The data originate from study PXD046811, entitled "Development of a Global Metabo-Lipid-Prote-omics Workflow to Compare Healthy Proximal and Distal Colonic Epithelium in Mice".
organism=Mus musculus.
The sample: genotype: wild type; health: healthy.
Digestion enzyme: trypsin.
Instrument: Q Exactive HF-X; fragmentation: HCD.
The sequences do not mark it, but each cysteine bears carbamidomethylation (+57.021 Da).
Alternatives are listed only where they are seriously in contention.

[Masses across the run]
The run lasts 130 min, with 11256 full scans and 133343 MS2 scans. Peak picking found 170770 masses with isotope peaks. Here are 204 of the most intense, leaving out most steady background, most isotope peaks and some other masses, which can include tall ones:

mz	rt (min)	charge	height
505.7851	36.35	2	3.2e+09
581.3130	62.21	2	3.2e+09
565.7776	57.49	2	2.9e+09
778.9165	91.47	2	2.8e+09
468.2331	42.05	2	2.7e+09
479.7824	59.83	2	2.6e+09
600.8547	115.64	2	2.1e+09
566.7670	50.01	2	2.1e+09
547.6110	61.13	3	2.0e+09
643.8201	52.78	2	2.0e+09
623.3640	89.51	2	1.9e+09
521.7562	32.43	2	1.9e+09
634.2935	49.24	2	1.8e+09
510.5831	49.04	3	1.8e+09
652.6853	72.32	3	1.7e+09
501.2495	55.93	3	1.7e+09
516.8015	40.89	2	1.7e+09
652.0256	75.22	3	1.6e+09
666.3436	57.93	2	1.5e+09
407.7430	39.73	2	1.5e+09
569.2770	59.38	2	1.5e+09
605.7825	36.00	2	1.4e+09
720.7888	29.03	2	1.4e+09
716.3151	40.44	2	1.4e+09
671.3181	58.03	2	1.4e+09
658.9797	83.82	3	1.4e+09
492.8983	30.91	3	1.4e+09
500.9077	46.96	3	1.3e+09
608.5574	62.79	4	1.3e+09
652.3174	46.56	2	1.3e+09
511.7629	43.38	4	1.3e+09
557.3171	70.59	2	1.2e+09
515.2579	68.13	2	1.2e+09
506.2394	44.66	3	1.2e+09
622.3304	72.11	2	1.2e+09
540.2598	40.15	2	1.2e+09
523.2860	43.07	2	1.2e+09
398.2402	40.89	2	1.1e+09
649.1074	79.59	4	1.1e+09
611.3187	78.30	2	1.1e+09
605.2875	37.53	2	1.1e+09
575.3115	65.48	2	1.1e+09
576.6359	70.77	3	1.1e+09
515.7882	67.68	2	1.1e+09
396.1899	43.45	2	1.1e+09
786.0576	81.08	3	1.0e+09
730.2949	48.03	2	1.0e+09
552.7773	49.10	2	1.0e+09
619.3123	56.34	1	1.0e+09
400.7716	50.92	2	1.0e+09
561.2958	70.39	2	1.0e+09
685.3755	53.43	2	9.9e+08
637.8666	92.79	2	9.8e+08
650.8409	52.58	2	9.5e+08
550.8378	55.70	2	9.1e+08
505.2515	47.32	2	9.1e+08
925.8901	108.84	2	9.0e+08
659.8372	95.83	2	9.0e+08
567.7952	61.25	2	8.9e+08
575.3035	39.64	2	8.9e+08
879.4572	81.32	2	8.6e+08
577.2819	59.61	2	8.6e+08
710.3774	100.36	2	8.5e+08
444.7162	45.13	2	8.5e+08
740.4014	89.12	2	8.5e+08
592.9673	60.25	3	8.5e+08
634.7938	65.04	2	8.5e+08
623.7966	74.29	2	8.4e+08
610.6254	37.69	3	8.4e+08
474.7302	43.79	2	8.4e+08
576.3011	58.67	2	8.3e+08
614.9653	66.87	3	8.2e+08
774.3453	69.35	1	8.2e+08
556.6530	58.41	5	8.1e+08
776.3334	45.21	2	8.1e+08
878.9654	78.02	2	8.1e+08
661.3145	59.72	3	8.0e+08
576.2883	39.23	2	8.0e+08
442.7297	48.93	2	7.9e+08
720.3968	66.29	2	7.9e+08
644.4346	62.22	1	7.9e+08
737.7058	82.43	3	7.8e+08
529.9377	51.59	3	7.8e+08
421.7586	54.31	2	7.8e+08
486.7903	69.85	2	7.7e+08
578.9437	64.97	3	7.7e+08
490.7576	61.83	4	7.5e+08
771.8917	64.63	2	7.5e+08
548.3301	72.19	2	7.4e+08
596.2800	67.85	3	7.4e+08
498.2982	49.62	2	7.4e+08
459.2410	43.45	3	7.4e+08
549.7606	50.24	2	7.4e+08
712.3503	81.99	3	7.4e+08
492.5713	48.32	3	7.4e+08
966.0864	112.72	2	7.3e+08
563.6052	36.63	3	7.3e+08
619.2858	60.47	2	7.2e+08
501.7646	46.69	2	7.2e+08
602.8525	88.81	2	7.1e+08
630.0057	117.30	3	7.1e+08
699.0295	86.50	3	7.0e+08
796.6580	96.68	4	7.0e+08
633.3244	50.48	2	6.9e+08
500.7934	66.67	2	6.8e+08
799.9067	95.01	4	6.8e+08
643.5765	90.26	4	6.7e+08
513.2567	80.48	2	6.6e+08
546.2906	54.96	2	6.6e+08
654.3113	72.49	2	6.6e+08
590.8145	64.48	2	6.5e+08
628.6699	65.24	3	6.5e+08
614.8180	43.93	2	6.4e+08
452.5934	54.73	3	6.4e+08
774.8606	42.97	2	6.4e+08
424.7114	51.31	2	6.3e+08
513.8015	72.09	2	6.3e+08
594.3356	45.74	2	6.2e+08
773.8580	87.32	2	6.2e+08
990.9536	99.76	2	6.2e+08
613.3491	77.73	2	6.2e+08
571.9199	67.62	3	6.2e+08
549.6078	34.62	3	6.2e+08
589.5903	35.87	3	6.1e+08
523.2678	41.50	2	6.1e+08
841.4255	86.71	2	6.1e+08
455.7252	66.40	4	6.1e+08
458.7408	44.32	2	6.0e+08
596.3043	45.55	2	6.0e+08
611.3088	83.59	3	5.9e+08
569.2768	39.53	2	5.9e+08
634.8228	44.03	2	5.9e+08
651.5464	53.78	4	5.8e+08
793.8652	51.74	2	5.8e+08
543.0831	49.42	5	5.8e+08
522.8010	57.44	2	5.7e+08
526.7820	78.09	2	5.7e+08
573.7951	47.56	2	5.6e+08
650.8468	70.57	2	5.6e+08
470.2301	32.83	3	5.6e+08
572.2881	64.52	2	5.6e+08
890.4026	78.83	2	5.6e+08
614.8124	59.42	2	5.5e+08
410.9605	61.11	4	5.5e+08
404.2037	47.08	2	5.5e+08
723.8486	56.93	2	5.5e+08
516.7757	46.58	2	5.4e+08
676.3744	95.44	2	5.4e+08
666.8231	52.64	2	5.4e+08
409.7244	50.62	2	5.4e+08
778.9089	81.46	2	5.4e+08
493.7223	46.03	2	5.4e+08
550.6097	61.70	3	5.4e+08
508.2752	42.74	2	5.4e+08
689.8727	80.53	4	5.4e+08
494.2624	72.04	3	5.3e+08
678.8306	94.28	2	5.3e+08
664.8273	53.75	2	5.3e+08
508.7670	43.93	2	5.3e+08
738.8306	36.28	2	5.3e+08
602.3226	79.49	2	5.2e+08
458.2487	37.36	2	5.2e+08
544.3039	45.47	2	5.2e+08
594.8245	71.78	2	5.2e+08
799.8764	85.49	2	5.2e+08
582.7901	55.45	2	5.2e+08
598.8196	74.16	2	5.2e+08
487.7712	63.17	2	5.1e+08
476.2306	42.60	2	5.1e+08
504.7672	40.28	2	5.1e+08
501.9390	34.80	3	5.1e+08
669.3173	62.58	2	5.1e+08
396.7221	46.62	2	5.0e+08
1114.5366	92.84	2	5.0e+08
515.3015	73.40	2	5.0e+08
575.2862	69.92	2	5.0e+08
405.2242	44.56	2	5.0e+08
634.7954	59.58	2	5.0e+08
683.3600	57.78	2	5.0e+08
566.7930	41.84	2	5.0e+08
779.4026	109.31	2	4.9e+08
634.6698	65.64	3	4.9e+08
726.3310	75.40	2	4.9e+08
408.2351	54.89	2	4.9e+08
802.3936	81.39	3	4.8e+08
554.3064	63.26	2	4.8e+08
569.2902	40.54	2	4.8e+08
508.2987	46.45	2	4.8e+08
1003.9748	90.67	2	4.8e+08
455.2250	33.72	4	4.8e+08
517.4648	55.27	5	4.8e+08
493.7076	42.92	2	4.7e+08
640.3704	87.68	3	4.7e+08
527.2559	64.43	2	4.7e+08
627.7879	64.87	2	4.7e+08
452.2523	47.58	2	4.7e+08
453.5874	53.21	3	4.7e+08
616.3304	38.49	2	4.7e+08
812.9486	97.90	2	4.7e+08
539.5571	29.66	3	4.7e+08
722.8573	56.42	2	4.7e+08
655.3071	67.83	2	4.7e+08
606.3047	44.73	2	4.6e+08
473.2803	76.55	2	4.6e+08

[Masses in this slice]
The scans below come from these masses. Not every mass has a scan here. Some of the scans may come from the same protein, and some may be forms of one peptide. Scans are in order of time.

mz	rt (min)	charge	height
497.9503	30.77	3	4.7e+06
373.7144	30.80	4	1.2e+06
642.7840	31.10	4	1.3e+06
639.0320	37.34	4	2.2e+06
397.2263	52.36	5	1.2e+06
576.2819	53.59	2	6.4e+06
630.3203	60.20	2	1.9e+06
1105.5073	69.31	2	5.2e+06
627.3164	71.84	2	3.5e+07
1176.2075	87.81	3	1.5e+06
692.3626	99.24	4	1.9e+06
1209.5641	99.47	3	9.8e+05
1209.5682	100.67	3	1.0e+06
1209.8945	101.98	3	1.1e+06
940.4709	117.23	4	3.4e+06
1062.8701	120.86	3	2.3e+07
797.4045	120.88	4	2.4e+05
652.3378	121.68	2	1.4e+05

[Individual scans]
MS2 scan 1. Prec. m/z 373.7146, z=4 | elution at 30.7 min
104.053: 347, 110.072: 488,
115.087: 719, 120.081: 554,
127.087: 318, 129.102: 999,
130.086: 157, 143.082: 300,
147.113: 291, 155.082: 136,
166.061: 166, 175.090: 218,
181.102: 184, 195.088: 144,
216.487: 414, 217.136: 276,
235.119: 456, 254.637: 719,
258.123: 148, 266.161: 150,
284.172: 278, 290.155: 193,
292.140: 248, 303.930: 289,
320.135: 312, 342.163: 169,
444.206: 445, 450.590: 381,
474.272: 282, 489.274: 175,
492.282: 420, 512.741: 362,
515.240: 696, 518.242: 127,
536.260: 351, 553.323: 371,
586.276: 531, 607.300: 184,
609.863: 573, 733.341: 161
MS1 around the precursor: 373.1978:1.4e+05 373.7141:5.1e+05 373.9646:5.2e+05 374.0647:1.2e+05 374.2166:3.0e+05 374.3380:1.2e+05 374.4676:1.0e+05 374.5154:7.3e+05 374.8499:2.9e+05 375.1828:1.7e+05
Peaks accounted for: y1-H2O+ 129.102, a2+ 115.087, y10++ 609.863, F immonium 120.081, y4+ 492.282, y11+++ 450.590, y9++ 553.323, M immonium 104.053, b2+ 143.082, y1+ 147.113, y12+++ 474.272, y8++ 489.274, y1-NH3+ 130.086
Plausible peptides:
#1 AAMLKDNKKPFTK (99%)
Source protein: Short-chain specific acyl-CoA dehydrogenase, mitochondrial (Acads, Q07417)

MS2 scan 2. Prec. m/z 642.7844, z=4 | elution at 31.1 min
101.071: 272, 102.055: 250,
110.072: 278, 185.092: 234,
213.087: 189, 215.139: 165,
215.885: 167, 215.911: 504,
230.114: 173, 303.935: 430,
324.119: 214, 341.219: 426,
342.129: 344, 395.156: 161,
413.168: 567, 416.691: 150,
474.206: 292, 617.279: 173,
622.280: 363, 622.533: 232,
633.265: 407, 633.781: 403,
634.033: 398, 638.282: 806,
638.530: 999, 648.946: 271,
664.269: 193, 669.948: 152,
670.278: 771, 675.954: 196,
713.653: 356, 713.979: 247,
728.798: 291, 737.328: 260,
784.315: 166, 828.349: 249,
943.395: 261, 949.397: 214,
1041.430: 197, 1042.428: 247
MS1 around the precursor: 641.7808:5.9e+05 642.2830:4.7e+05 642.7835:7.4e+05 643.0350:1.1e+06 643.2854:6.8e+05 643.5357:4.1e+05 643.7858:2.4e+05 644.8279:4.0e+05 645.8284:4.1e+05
Peaks accounted for: precursor-NH3++++ 638.530, precursor-H2O++++ 638.282, b4-NH3+ 413.168, y16+++ 633.265, y18+++ 713.653, b3-NH3+ 342.129, y8++ 474.206, y12++ 728.798, H immonium 110.072, a1+ 101.071, y19+++ 737.328, E immonium 102.055, y14++ 828.349, y16++ 949.397, y17+++ 675.954, b2-NH3+ 213.087, b2+ 230.114, y13-NH3++ 784.315, y7++ 416.691
Plausible peptides:
#1 QTEALQNQAQHQEDDHSQM(ox)GTR (90%)
Source protein: a variant or close relative of Pyridoxal-dependent decarboxylase domain-containing protein 1 (Pdxdc1, Q99K01)

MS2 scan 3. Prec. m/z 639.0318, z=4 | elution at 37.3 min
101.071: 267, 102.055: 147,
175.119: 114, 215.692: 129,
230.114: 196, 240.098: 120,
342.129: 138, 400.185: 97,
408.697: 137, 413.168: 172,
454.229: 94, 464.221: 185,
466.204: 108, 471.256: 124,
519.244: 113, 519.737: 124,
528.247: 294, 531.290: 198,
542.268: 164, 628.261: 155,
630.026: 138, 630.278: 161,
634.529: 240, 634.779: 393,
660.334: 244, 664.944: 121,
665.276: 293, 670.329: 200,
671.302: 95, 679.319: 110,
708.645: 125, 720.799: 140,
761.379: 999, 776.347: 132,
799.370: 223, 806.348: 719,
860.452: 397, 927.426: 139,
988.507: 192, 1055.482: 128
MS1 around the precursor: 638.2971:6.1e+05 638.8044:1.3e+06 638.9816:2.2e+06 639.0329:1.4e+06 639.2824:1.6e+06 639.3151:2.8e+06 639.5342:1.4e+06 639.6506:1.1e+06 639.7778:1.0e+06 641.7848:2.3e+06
Relative to scan 2, the neutral mass is about 15.01 Da lighter. Shared peaks include scan 2's b2+. Moved by the same mass, divided by the ion's charge: scan 2's y16+++ to 628.261, y18+++ to 708.645.
Peaks accounted for: precursor-NH3++++ 634.779, a1+ 101.071, precursor-H2O++++ 634.529, b2+ 230.114, y4+ 464.221, b4-NH3+ 413.168, y16+++ 628.261, E immonium 102.055, y12++ 720.799, b3-NH3+ 342.129, y7++ 408.697, y18+++ 708.645, y1+ 175.119, y6+ 679.319, y8++ 466.204, y7-NH3++ 400.185
Plausible peptides:
#1 QTEALQN(deam)QAQHQEDDHSQMGTR (60%)
#2 QTEALQNQAQHQEDDHSQMGTR selected as M+1 (5%)
#3 QTEALQ(deam)NQAQHQEDDHSQMGTR (5%)
#4 QTEALQNQ(deam)AQHQEDDHSQMGTR (5%)
Source protein: a variant or close relative of Pyridoxal-dependent decarboxylase domain-containing protein 1 (Pdxdc1, Q99K01), if the peptide is right

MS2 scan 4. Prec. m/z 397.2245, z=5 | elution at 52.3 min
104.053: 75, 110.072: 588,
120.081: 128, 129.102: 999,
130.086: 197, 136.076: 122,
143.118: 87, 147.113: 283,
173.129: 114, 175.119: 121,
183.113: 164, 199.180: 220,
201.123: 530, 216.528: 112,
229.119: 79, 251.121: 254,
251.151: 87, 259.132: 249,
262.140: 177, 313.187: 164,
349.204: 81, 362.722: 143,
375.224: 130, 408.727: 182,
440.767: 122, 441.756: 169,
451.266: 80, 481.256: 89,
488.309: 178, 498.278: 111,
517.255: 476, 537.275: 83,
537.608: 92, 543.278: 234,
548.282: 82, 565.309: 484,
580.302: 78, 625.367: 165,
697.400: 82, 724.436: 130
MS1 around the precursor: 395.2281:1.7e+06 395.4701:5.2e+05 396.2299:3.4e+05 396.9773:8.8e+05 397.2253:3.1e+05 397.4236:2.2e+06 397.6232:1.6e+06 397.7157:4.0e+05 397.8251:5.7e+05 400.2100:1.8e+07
Peaks accounted for: y1-H2O+ 129.102, H immonium 110.072, y1+ 147.113, a2+ 199.180, y1-NH3+ 130.086, y4+ 488.309, y2+ 262.140, y5+ 625.367, y5++ 313.187, y6++ 362.722, y6+ 724.436, y3+ 375.224, y8++ 440.767
Plausible peptides:
#1 LLKADHHATNGVVHLIDK selected as M+1 (90%)

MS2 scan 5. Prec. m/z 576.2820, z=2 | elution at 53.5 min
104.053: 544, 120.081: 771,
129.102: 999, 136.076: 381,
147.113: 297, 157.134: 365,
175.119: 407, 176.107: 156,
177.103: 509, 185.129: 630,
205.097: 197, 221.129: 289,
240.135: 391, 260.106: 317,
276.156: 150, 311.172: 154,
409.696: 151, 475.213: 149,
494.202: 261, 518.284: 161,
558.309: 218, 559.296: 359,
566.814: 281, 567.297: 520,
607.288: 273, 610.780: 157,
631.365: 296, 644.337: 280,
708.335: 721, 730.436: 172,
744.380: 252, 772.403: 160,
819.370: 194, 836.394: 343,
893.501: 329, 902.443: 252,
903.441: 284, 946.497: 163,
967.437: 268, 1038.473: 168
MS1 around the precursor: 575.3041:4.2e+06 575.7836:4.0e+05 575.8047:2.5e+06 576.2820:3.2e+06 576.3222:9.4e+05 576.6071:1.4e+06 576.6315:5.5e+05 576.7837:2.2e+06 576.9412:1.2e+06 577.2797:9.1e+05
Peaks accounted for: y6+ 708.335, b2+ 185.129, M immonium 104.053, y1+ 175.119, a2+ 157.134, y7+ 836.394, y8-CH4SO+ 903.441, y6-CH4SO+ 644.337, y5+ 607.288, y8+ 967.437, y4+ 494.202, y7-NH3+ 819.370, y9+ 1038.473, y7-H2O++ 409.696, y8-H2O++ 475.213
Plausible peptides:
#1 IAMQTLDM(ox)GR (99%)
Source protein: Short-chain specific acyl-CoA dehydrogenase, mitochondrial (Acads, Q07417)

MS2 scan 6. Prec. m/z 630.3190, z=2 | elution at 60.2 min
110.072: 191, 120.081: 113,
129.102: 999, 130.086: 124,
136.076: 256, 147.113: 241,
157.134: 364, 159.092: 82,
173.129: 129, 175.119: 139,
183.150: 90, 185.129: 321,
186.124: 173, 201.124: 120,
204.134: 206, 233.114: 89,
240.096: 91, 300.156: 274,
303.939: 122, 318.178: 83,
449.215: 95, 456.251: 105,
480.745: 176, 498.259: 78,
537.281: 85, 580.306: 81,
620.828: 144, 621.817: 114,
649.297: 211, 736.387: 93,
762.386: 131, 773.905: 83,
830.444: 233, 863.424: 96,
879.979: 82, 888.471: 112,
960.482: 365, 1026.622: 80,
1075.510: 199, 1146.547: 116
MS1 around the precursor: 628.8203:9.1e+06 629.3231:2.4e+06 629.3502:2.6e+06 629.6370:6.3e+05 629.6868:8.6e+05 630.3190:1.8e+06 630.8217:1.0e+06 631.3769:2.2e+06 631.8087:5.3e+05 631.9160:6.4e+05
Peaks accounted for: y9+ 960.482, a2+ 157.134, b2+ 185.129, b3+ 300.156, y6+ 649.297, y10+ 1075.510, y9++ 480.745, y7+ 762.386, y11+ 1146.547, y8+ 863.424, y4+ 449.215, y3+ 318.178, b5+ 498.259
Plausible peptides:
#1 IADPTLAEMGKN (99%)
Source protein: Pyridoxal-dependent decarboxylase domain-containing protein 1 (Pdxdc1, Q99K01)

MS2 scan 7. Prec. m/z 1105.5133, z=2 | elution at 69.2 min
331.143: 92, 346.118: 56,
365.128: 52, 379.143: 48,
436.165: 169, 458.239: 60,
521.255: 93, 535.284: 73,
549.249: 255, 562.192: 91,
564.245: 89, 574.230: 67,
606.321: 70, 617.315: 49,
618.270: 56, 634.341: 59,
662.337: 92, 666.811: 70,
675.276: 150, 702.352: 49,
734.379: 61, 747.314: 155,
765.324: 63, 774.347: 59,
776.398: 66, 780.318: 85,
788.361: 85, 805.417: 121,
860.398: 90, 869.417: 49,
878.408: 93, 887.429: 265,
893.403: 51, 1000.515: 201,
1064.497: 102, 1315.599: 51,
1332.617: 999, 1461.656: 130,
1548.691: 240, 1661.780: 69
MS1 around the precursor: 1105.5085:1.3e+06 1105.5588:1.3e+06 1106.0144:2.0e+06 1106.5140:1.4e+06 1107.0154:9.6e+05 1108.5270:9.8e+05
Peaks accounted for: y15+ 1332.617, b5+ 549.249, y17+ 1548.691, internal GCFA 436.165, y16+ 1461.656, y9+ 805.417, y12+ 1064.497, a5+ 521.255, b8+ 878.408, b3+ 331.143, b6+ 662.337, b8-H2O+ 860.398, y5+ 535.284, y15++ 666.811, y6+ 606.321, y18+ 1661.780, y8+ 734.379, a6+ 634.341, internal GCF 365.128, y15-NH3+ 1315.599, internal CFA 379.143
Plausible peptides:
#1 IGCFALSEPGNGSDAGAASTTAR (90%)
Source protein: Short-chain specific acyl-CoA dehydrogenase, mitochondrial (Acads, Q07417)

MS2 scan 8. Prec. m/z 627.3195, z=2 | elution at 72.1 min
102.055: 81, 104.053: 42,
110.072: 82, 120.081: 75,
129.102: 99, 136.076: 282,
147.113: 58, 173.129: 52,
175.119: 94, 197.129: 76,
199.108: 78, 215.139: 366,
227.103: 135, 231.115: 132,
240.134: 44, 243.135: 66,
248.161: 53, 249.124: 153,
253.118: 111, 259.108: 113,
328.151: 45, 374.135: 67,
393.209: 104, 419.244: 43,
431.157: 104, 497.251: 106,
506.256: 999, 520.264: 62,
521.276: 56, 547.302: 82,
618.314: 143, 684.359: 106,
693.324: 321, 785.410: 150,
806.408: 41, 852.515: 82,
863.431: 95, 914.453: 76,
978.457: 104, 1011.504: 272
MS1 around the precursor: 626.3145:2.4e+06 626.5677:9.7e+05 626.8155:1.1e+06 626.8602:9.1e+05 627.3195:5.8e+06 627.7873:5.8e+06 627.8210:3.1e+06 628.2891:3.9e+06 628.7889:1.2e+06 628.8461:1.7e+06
Peaks accounted for: y8++ 506.256, a2+ 215.139, y8+ 1011.504, y6+ 785.410, precursor-H2O++ 618.314, internal PE 227.103, y8-H2O++ 497.251, y5+ 684.359, y6++ 393.209, y1+ 175.119, y4+ 547.302, H immonium 110.072, a1+ 102.055, internal PE-CO 199.108, y7+ 914.453, b2+ 243.135, internal PET 328.151, y3+ 419.244, M immonium 104.053
Plausible peptides:
#1 ELPETHQMLR (99%)
Source protein: Short-chain specific acyl-CoA dehydrogenase, mitochondrial (Acads, Q07417)

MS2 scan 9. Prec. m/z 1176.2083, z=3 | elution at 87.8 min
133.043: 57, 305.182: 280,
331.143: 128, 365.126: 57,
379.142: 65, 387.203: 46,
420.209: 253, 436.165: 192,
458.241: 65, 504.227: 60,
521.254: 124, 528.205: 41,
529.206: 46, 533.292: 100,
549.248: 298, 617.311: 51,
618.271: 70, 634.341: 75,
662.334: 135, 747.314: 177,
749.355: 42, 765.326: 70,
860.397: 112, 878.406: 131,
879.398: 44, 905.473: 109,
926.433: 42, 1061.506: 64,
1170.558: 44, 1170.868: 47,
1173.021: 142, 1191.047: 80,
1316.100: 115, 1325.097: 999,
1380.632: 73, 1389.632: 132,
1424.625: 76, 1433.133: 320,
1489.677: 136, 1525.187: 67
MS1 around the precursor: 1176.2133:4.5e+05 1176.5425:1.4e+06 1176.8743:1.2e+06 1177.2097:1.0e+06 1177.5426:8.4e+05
Compared with scan 7, this peptide measures about 1316.59 Da heavier. Recurring here: scan 7's b3+, b5+, b6+ and b8+. Moved by the same mass, divided by the ion's charge: scan 7's y15++ to 1325.097 (y27++ here).
Peaks accounted for: y27++ 1325.097, y29++ 1433.133, b5+ 549.248, y3+ 305.182, y4+ 420.209, internal GCFA 436.165, y30++ 1489.677, b6+ 662.334, y28++ 1389.632, b8+ 878.406, b3+ 331.143, a5+ 521.254, y27-H2O++ 1316.100, b8-H2O+ 860.397, y8+ 905.473, y5+ 533.292, y24++ 1191.047, y29-NH3++ 1424.625, a6+ 634.341, y28-H2O++ 1380.632, y31++ 1525.187, internal CFA 379.142, y21++ 1061.506, internal GCF 365.126, C(cam) immonium 133.043, y17++ 926.433, b7+ 749.355, internal PGNGSD 528.205
Plausible peptides:
#1 IGCFALSEPGNGSDAGAASTTAREEGDSWVLN(deam)GTK (90%)
Source protein: Short-chain specific acyl-CoA dehydrogenase, mitochondrial (Acads, Q07417)

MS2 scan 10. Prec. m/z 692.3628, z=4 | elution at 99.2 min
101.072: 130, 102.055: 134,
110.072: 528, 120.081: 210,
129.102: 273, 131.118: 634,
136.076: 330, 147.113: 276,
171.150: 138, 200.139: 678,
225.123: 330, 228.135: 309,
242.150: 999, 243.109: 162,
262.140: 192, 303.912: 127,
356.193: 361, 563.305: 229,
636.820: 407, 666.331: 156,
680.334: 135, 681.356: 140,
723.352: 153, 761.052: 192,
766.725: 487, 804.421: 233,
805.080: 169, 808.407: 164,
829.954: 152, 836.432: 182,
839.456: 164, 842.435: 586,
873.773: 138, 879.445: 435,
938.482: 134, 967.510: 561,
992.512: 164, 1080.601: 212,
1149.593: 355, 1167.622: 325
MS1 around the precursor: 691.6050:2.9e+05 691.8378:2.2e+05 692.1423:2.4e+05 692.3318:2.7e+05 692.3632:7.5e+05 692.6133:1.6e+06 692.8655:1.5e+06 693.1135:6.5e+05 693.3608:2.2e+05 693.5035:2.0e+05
Peaks accounted for: b2+ 242.150, internal NI-CO 200.139, y24+++ 842.435, y9+ 967.510, H immonium 110.072, y22+++ 766.725, b3+ 356.193, y22++ 1149.593, Y immonium 136.076, b2-NH3+ 225.123, y11+ 1167.622, internal NI 228.135, y1+ 147.113, y1-H2O+ 129.102, y23+++ 804.421, y5+ 563.305, y10+ 1080.601, y2+ 262.140, y19++ 992.512, y7+ 839.456, internal QN 243.109, y16++ 829.954, y13++ 681.356, E immonium 102.055, Q immonium 101.072
Plausible peptides:
#1 IQNIGEQGHMALLGHSLGAYISTLDK (99%)
Source protein: Pyridoxal-dependent decarboxylase domain-containing protein 1 (Pdxdc1, Q99K01)

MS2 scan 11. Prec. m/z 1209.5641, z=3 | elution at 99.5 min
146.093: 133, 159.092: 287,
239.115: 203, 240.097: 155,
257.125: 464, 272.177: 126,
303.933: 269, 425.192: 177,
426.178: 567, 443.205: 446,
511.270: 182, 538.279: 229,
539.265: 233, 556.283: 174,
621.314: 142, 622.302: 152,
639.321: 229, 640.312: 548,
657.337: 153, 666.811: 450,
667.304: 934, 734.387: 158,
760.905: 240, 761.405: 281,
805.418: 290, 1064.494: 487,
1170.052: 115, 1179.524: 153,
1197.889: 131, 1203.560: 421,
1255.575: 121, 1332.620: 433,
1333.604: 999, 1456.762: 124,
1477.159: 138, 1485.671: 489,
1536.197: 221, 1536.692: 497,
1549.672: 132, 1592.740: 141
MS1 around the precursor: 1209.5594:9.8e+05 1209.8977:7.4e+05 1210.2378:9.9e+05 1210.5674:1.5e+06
Relative to scan 7, the neutral mass is about 1416.66 Da heavier. Shared peaks include that scan's y8+, y9+ and y12+.
Peaks accounted for: y15+ 1333.604, y15++ 667.304, b3-NH3+ 426.178, b5-NH3+ 640.312, y31++ 13C 1536.692, y30++ 1485.671, y12+ 1064.494, b2+ 257.125, b3+ 443.205, precursor-H2O+++ 1203.560, y9+ 805.418, W immonium 159.092, b4-NH3+ 539.265, b4-H2O+ 538.279, b5-H2O+ 639.321, y31++ 1536.197, b2-H2O+ 239.115, b3-H2O+ 425.192, b4+ 556.283, y8+ 734.387, b2-NH3+ 240.097, y13+ 1179.524, b5+ 657.337, y32++ 1592.740, y30-NH3++ 1477.159, y17+ 1549.672, y24++ 1170.052
Plausible peptides:
#1 QQWITPFTNGDKIGCFALSEPGN(deam)GSDAGAASTTAR (90%)
Source protein: Short-chain specific acyl-CoA dehydrogenase, mitochondrial (Acads, Q07417)

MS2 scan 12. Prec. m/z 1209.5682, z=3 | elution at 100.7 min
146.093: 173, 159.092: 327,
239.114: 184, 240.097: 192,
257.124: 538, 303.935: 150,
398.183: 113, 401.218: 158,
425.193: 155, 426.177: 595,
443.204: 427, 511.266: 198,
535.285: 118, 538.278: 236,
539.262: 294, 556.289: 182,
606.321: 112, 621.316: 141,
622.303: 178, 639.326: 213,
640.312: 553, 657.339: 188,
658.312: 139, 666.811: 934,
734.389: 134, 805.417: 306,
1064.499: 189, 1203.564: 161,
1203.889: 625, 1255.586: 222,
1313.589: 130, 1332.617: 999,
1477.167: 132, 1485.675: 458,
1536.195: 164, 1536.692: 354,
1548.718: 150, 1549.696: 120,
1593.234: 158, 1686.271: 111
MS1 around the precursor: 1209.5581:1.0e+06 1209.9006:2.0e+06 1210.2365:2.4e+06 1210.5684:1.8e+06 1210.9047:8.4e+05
Same precursor as scan 11. A modification may sit on another residue here, which would move the fragments between the two sites. Shared peaks include scan 11's b3+, b4+, b5+, y8+, y9+, y12+, y30++ and y31++.
Peaks accounted for: y15+ 1332.617, y15++ 666.811, precursor-NH3+++ 1203.889, b3-NH3+ 426.177, b5-NH3+ 640.312, b2+ 257.124, y30++ 1485.675, b3+ 443.204, y31++ 13C 1536.692, W immonium 159.092, y9+ 805.417, b4-NH3+ 539.262, b4-H2O+ 538.278, y26++ 1255.586, b5-H2O+ 639.326, b2-NH3+ 240.097, y12+ 1064.499, b5+ 657.339, b2-H2O+ 239.114, b4+ 556.289, y31++ 1536.195, precursor-H2O+++ 1203.564, internal WIT 401.218, b3-H2O+ 425.193, y8+ 734.389, y30-NH3++ 1477.167, y5+ 535.285, y6+ 606.321
Plausible peptides:
#1 QQWITPFTN(deam)GDKIGCFALSEPGNGSDAGAASTTAR (80%)
Source protein: Short-chain specific acyl-CoA dehydrogenase, mitochondrial (Acads, Q07417), if the peptide is right

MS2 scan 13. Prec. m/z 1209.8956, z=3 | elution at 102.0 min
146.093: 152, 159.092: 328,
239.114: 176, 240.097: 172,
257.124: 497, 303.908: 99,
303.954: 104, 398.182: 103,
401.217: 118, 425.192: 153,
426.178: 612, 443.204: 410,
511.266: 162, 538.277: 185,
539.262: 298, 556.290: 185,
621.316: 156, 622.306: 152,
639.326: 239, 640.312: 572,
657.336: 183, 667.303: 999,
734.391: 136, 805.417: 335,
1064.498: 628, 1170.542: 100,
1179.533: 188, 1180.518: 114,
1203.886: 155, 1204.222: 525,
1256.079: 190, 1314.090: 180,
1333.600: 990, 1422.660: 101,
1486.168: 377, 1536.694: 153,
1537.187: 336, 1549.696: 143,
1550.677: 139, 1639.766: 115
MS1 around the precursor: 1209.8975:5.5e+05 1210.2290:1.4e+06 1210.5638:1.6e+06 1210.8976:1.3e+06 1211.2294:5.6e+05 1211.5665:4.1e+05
Peaks accounted for: y15++ 667.303, y15+ 1333.600, y12+ 1064.498, b3-NH3+ 426.178, b5-NH3+ 640.312, precursor-NH3+++ 13C 1204.222, b2+ 257.124, b3+ 443.204, y9+ 805.417, W immonium 159.092, b4-NH3+ 539.262, b5-H2O+ 639.326, y26++ 1256.079, y13+ 1179.533, b4-H2O+ 538.277, b4+ 556.290, b5+ 657.336, b2-H2O+ 239.114, b2-NH3+ 240.097, precursor-NH3+++ 1203.886, b3-H2O+ 425.192, internal WIT 401.217
Plausible peptides:
#1 QQWITPFTNGDKIGCFALSEPGN(deam)GSDAGAASTTAR selected as M+1 (90%)
Source protein: Short-chain specific acyl-CoA dehydrogenase, mitochondrial (Acads, Q07417)

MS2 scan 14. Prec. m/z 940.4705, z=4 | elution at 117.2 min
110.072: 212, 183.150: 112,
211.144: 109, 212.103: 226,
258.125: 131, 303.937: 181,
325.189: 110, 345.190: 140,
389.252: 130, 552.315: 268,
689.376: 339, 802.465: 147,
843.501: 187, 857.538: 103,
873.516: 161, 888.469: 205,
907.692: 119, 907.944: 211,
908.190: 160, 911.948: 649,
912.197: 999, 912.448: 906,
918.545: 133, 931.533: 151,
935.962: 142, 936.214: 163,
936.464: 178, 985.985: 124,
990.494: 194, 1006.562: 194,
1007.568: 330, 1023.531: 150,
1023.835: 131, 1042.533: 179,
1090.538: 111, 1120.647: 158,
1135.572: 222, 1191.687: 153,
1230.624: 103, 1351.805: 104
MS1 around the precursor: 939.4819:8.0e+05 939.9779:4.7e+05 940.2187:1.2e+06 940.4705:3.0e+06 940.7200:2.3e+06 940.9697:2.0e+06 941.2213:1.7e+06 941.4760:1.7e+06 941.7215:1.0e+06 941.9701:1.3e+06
Peaks accounted for: no assignments
Plausible peptides: no confident match

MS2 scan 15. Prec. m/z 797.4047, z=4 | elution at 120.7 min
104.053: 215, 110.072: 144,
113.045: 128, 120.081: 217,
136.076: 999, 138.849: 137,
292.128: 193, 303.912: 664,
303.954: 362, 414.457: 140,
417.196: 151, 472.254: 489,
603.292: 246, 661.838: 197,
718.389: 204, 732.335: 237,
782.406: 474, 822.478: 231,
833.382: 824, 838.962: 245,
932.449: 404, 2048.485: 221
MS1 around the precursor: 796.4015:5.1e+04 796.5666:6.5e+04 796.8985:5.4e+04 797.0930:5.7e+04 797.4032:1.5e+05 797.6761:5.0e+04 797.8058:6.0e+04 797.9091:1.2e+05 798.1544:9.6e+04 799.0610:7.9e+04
Peaks accounted for: Y immonium 136.076, y7+ 833.382, y4+ 472.254, b16++ 782.406, y8+ 932.449, y5+ 603.292, b17++ 838.962, y6+ 732.335, M immonium 104.053, b15++ 718.389, b14++ 661.838, y7++ 417.196, H immonium 110.072
Plausible peptides:
#1 LAASEAATAISHQAIQILGGMGYVTEMPAER (90%)
Source protein: Short-chain specific acyl-CoA dehydrogenase, mitochondrial (Acads, Q07417)

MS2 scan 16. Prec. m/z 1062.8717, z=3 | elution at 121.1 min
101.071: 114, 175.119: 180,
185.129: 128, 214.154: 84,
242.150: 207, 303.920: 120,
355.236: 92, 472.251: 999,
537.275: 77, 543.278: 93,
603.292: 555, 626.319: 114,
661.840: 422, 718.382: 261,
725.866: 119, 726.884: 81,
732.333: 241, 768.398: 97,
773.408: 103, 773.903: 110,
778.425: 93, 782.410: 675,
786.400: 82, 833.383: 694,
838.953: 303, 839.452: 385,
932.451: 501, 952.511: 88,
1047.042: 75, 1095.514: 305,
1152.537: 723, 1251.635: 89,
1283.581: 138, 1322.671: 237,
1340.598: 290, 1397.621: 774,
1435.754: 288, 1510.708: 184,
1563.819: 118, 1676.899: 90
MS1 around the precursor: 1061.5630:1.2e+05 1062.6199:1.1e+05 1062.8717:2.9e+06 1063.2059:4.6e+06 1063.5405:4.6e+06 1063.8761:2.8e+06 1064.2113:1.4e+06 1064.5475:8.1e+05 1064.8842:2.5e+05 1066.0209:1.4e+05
The same neutral mass as scan 15, at another charge and at about the same time. Shared peaks include scan 15's b15++, b16++, b17++, y4+, y5+, y6+, y7+ and y8+.
Peaks accounted for: y4+ 472.251, y13+ 1397.621, y10+ 1152.537, y7+ 833.383, b16++ 782.410, y5+ 603.292, y8+ 932.451, b14++ 661.840, b17++ 13C 839.452, y9+ 1095.514, b17++ 838.953, y12+ 1340.598, b15+ 1435.754, b15++ 718.382, y6+ 732.333, b14+ 1322.671, internal IQ 242.150, y14+ 1510.708, y1+ 175.119, y11+ 1283.581, b2+ 185.129, b16+ 1563.819, b13++ 626.319, Q immonium 101.071, b16-NH3++ 773.903, b16-H2O++ 773.408, b6+ 543.278, internal IQI 355.236, b17+ 1676.899, b13+ 1251.635, b20++ 952.511, internal IQ-CO 214.154, b9+ 786.400
Plausible peptides:
#1 LAASEAATAISHQAIQILGGMGYVTEMPAER (99%)
Source protein: Short-chain specific acyl-CoA dehydrogenase, mitochondrial (Acads, Q07417)

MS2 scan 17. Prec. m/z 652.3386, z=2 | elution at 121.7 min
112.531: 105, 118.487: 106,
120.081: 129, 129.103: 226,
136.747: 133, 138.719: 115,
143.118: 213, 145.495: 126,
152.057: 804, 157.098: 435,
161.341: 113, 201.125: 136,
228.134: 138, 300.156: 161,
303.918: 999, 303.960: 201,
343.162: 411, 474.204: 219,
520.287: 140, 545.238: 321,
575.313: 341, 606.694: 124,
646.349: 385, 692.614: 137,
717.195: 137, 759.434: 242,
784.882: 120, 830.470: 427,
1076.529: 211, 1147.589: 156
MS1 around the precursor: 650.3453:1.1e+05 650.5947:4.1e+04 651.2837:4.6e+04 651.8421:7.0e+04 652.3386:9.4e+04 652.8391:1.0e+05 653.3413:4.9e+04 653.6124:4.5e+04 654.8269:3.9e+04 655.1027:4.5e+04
Peaks accounted for: b1+ 157.098, y8+ 830.470, b3+ 343.162, y6+ 646.349, y5+ 575.313, b5+ 545.238, y7+ 759.434, a1+ 129.103, b4+ 474.204, y10+ 1076.529, y11+ 1147.589, b2+ 228.134
Plausible peptides:
#1 (carb)-LADMALALESAR (90%)
Source protein: Short-chain specific acyl-CoA dehydrogenase, mitochondrial (Acads, Q07417)

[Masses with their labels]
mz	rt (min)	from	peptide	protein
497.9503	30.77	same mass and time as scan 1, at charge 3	AAMLKDNKKPFTK	Acads
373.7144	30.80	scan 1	AAMLKDNKKPFTK	Acads
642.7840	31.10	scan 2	QTEALQNQAQHQEDDHSQM(ox)GTR	a variant or close relative of Pdxdc1
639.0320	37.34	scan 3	QTEALQN(deam)QAQHQEDDHSQMGTR (uncertain)	a variant or close relative of Pdxdc1, if the peptide is right
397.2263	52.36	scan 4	LLKADHHATNGVVHLIDK selected as M+1	-
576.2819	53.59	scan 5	IAMQTLDM(ox)GR	Acads
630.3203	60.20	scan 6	IADPTLAEMGKN	Pdxdc1
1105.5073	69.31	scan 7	IGCFALSEPGNGSDAGAASTTAR	Acads
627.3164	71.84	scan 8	ELPETHQMLR	Acads
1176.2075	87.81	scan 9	IGCFALSEPGNGSDAGAASTTAREEGDSWVLN(deam)GTK	Acads
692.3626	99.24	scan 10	IQNIGEQGHMALLGHSLGAYISTLDK	Pdxdc1
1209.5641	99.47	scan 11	QQWITPFTNGDKIGCFALSEPGN(deam)GSDAGAASTTAR	Acads
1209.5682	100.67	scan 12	QQWITPFTN(deam)GDKIGCFALSEPGNGSDAGAASTTAR (uncertain)	Acads, if the peptide is right
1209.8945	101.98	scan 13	QQWITPFTNGDKIGCFALSEPGN(deam)GSDAGAASTTAR selected as M+1	Acads
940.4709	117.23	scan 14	unlabelled	-
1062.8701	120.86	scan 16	LAASEAATAISHQAIQILGGMGYVTEMPAER	Acads
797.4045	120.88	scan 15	LAASEAATAISHQAIQILGGMGYVTEMPAER	Acads
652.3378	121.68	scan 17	(carb)-LADMALALESAR	Acads

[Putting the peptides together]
- Scans 1, 5, 7, 8, 9, 11, 13, 15, 16 and 17: 8 peptides of Short-chain specific acyl-CoA dehydrogenase, mitochondrial (Acads, Q07417). These scans cover residues 33-42, 137-183, 263-272, 314-325, 331-343 and 350-380 of its 412 residues. Scan 12 may belong here too.
- Scans 2, 6 and 10: 3 peptides of Pyridoxal-dependent decarboxylase domain-containing protein 1 (Pdxdc1, Q99K01) or of its close relatives. Scan 3 may belong here too.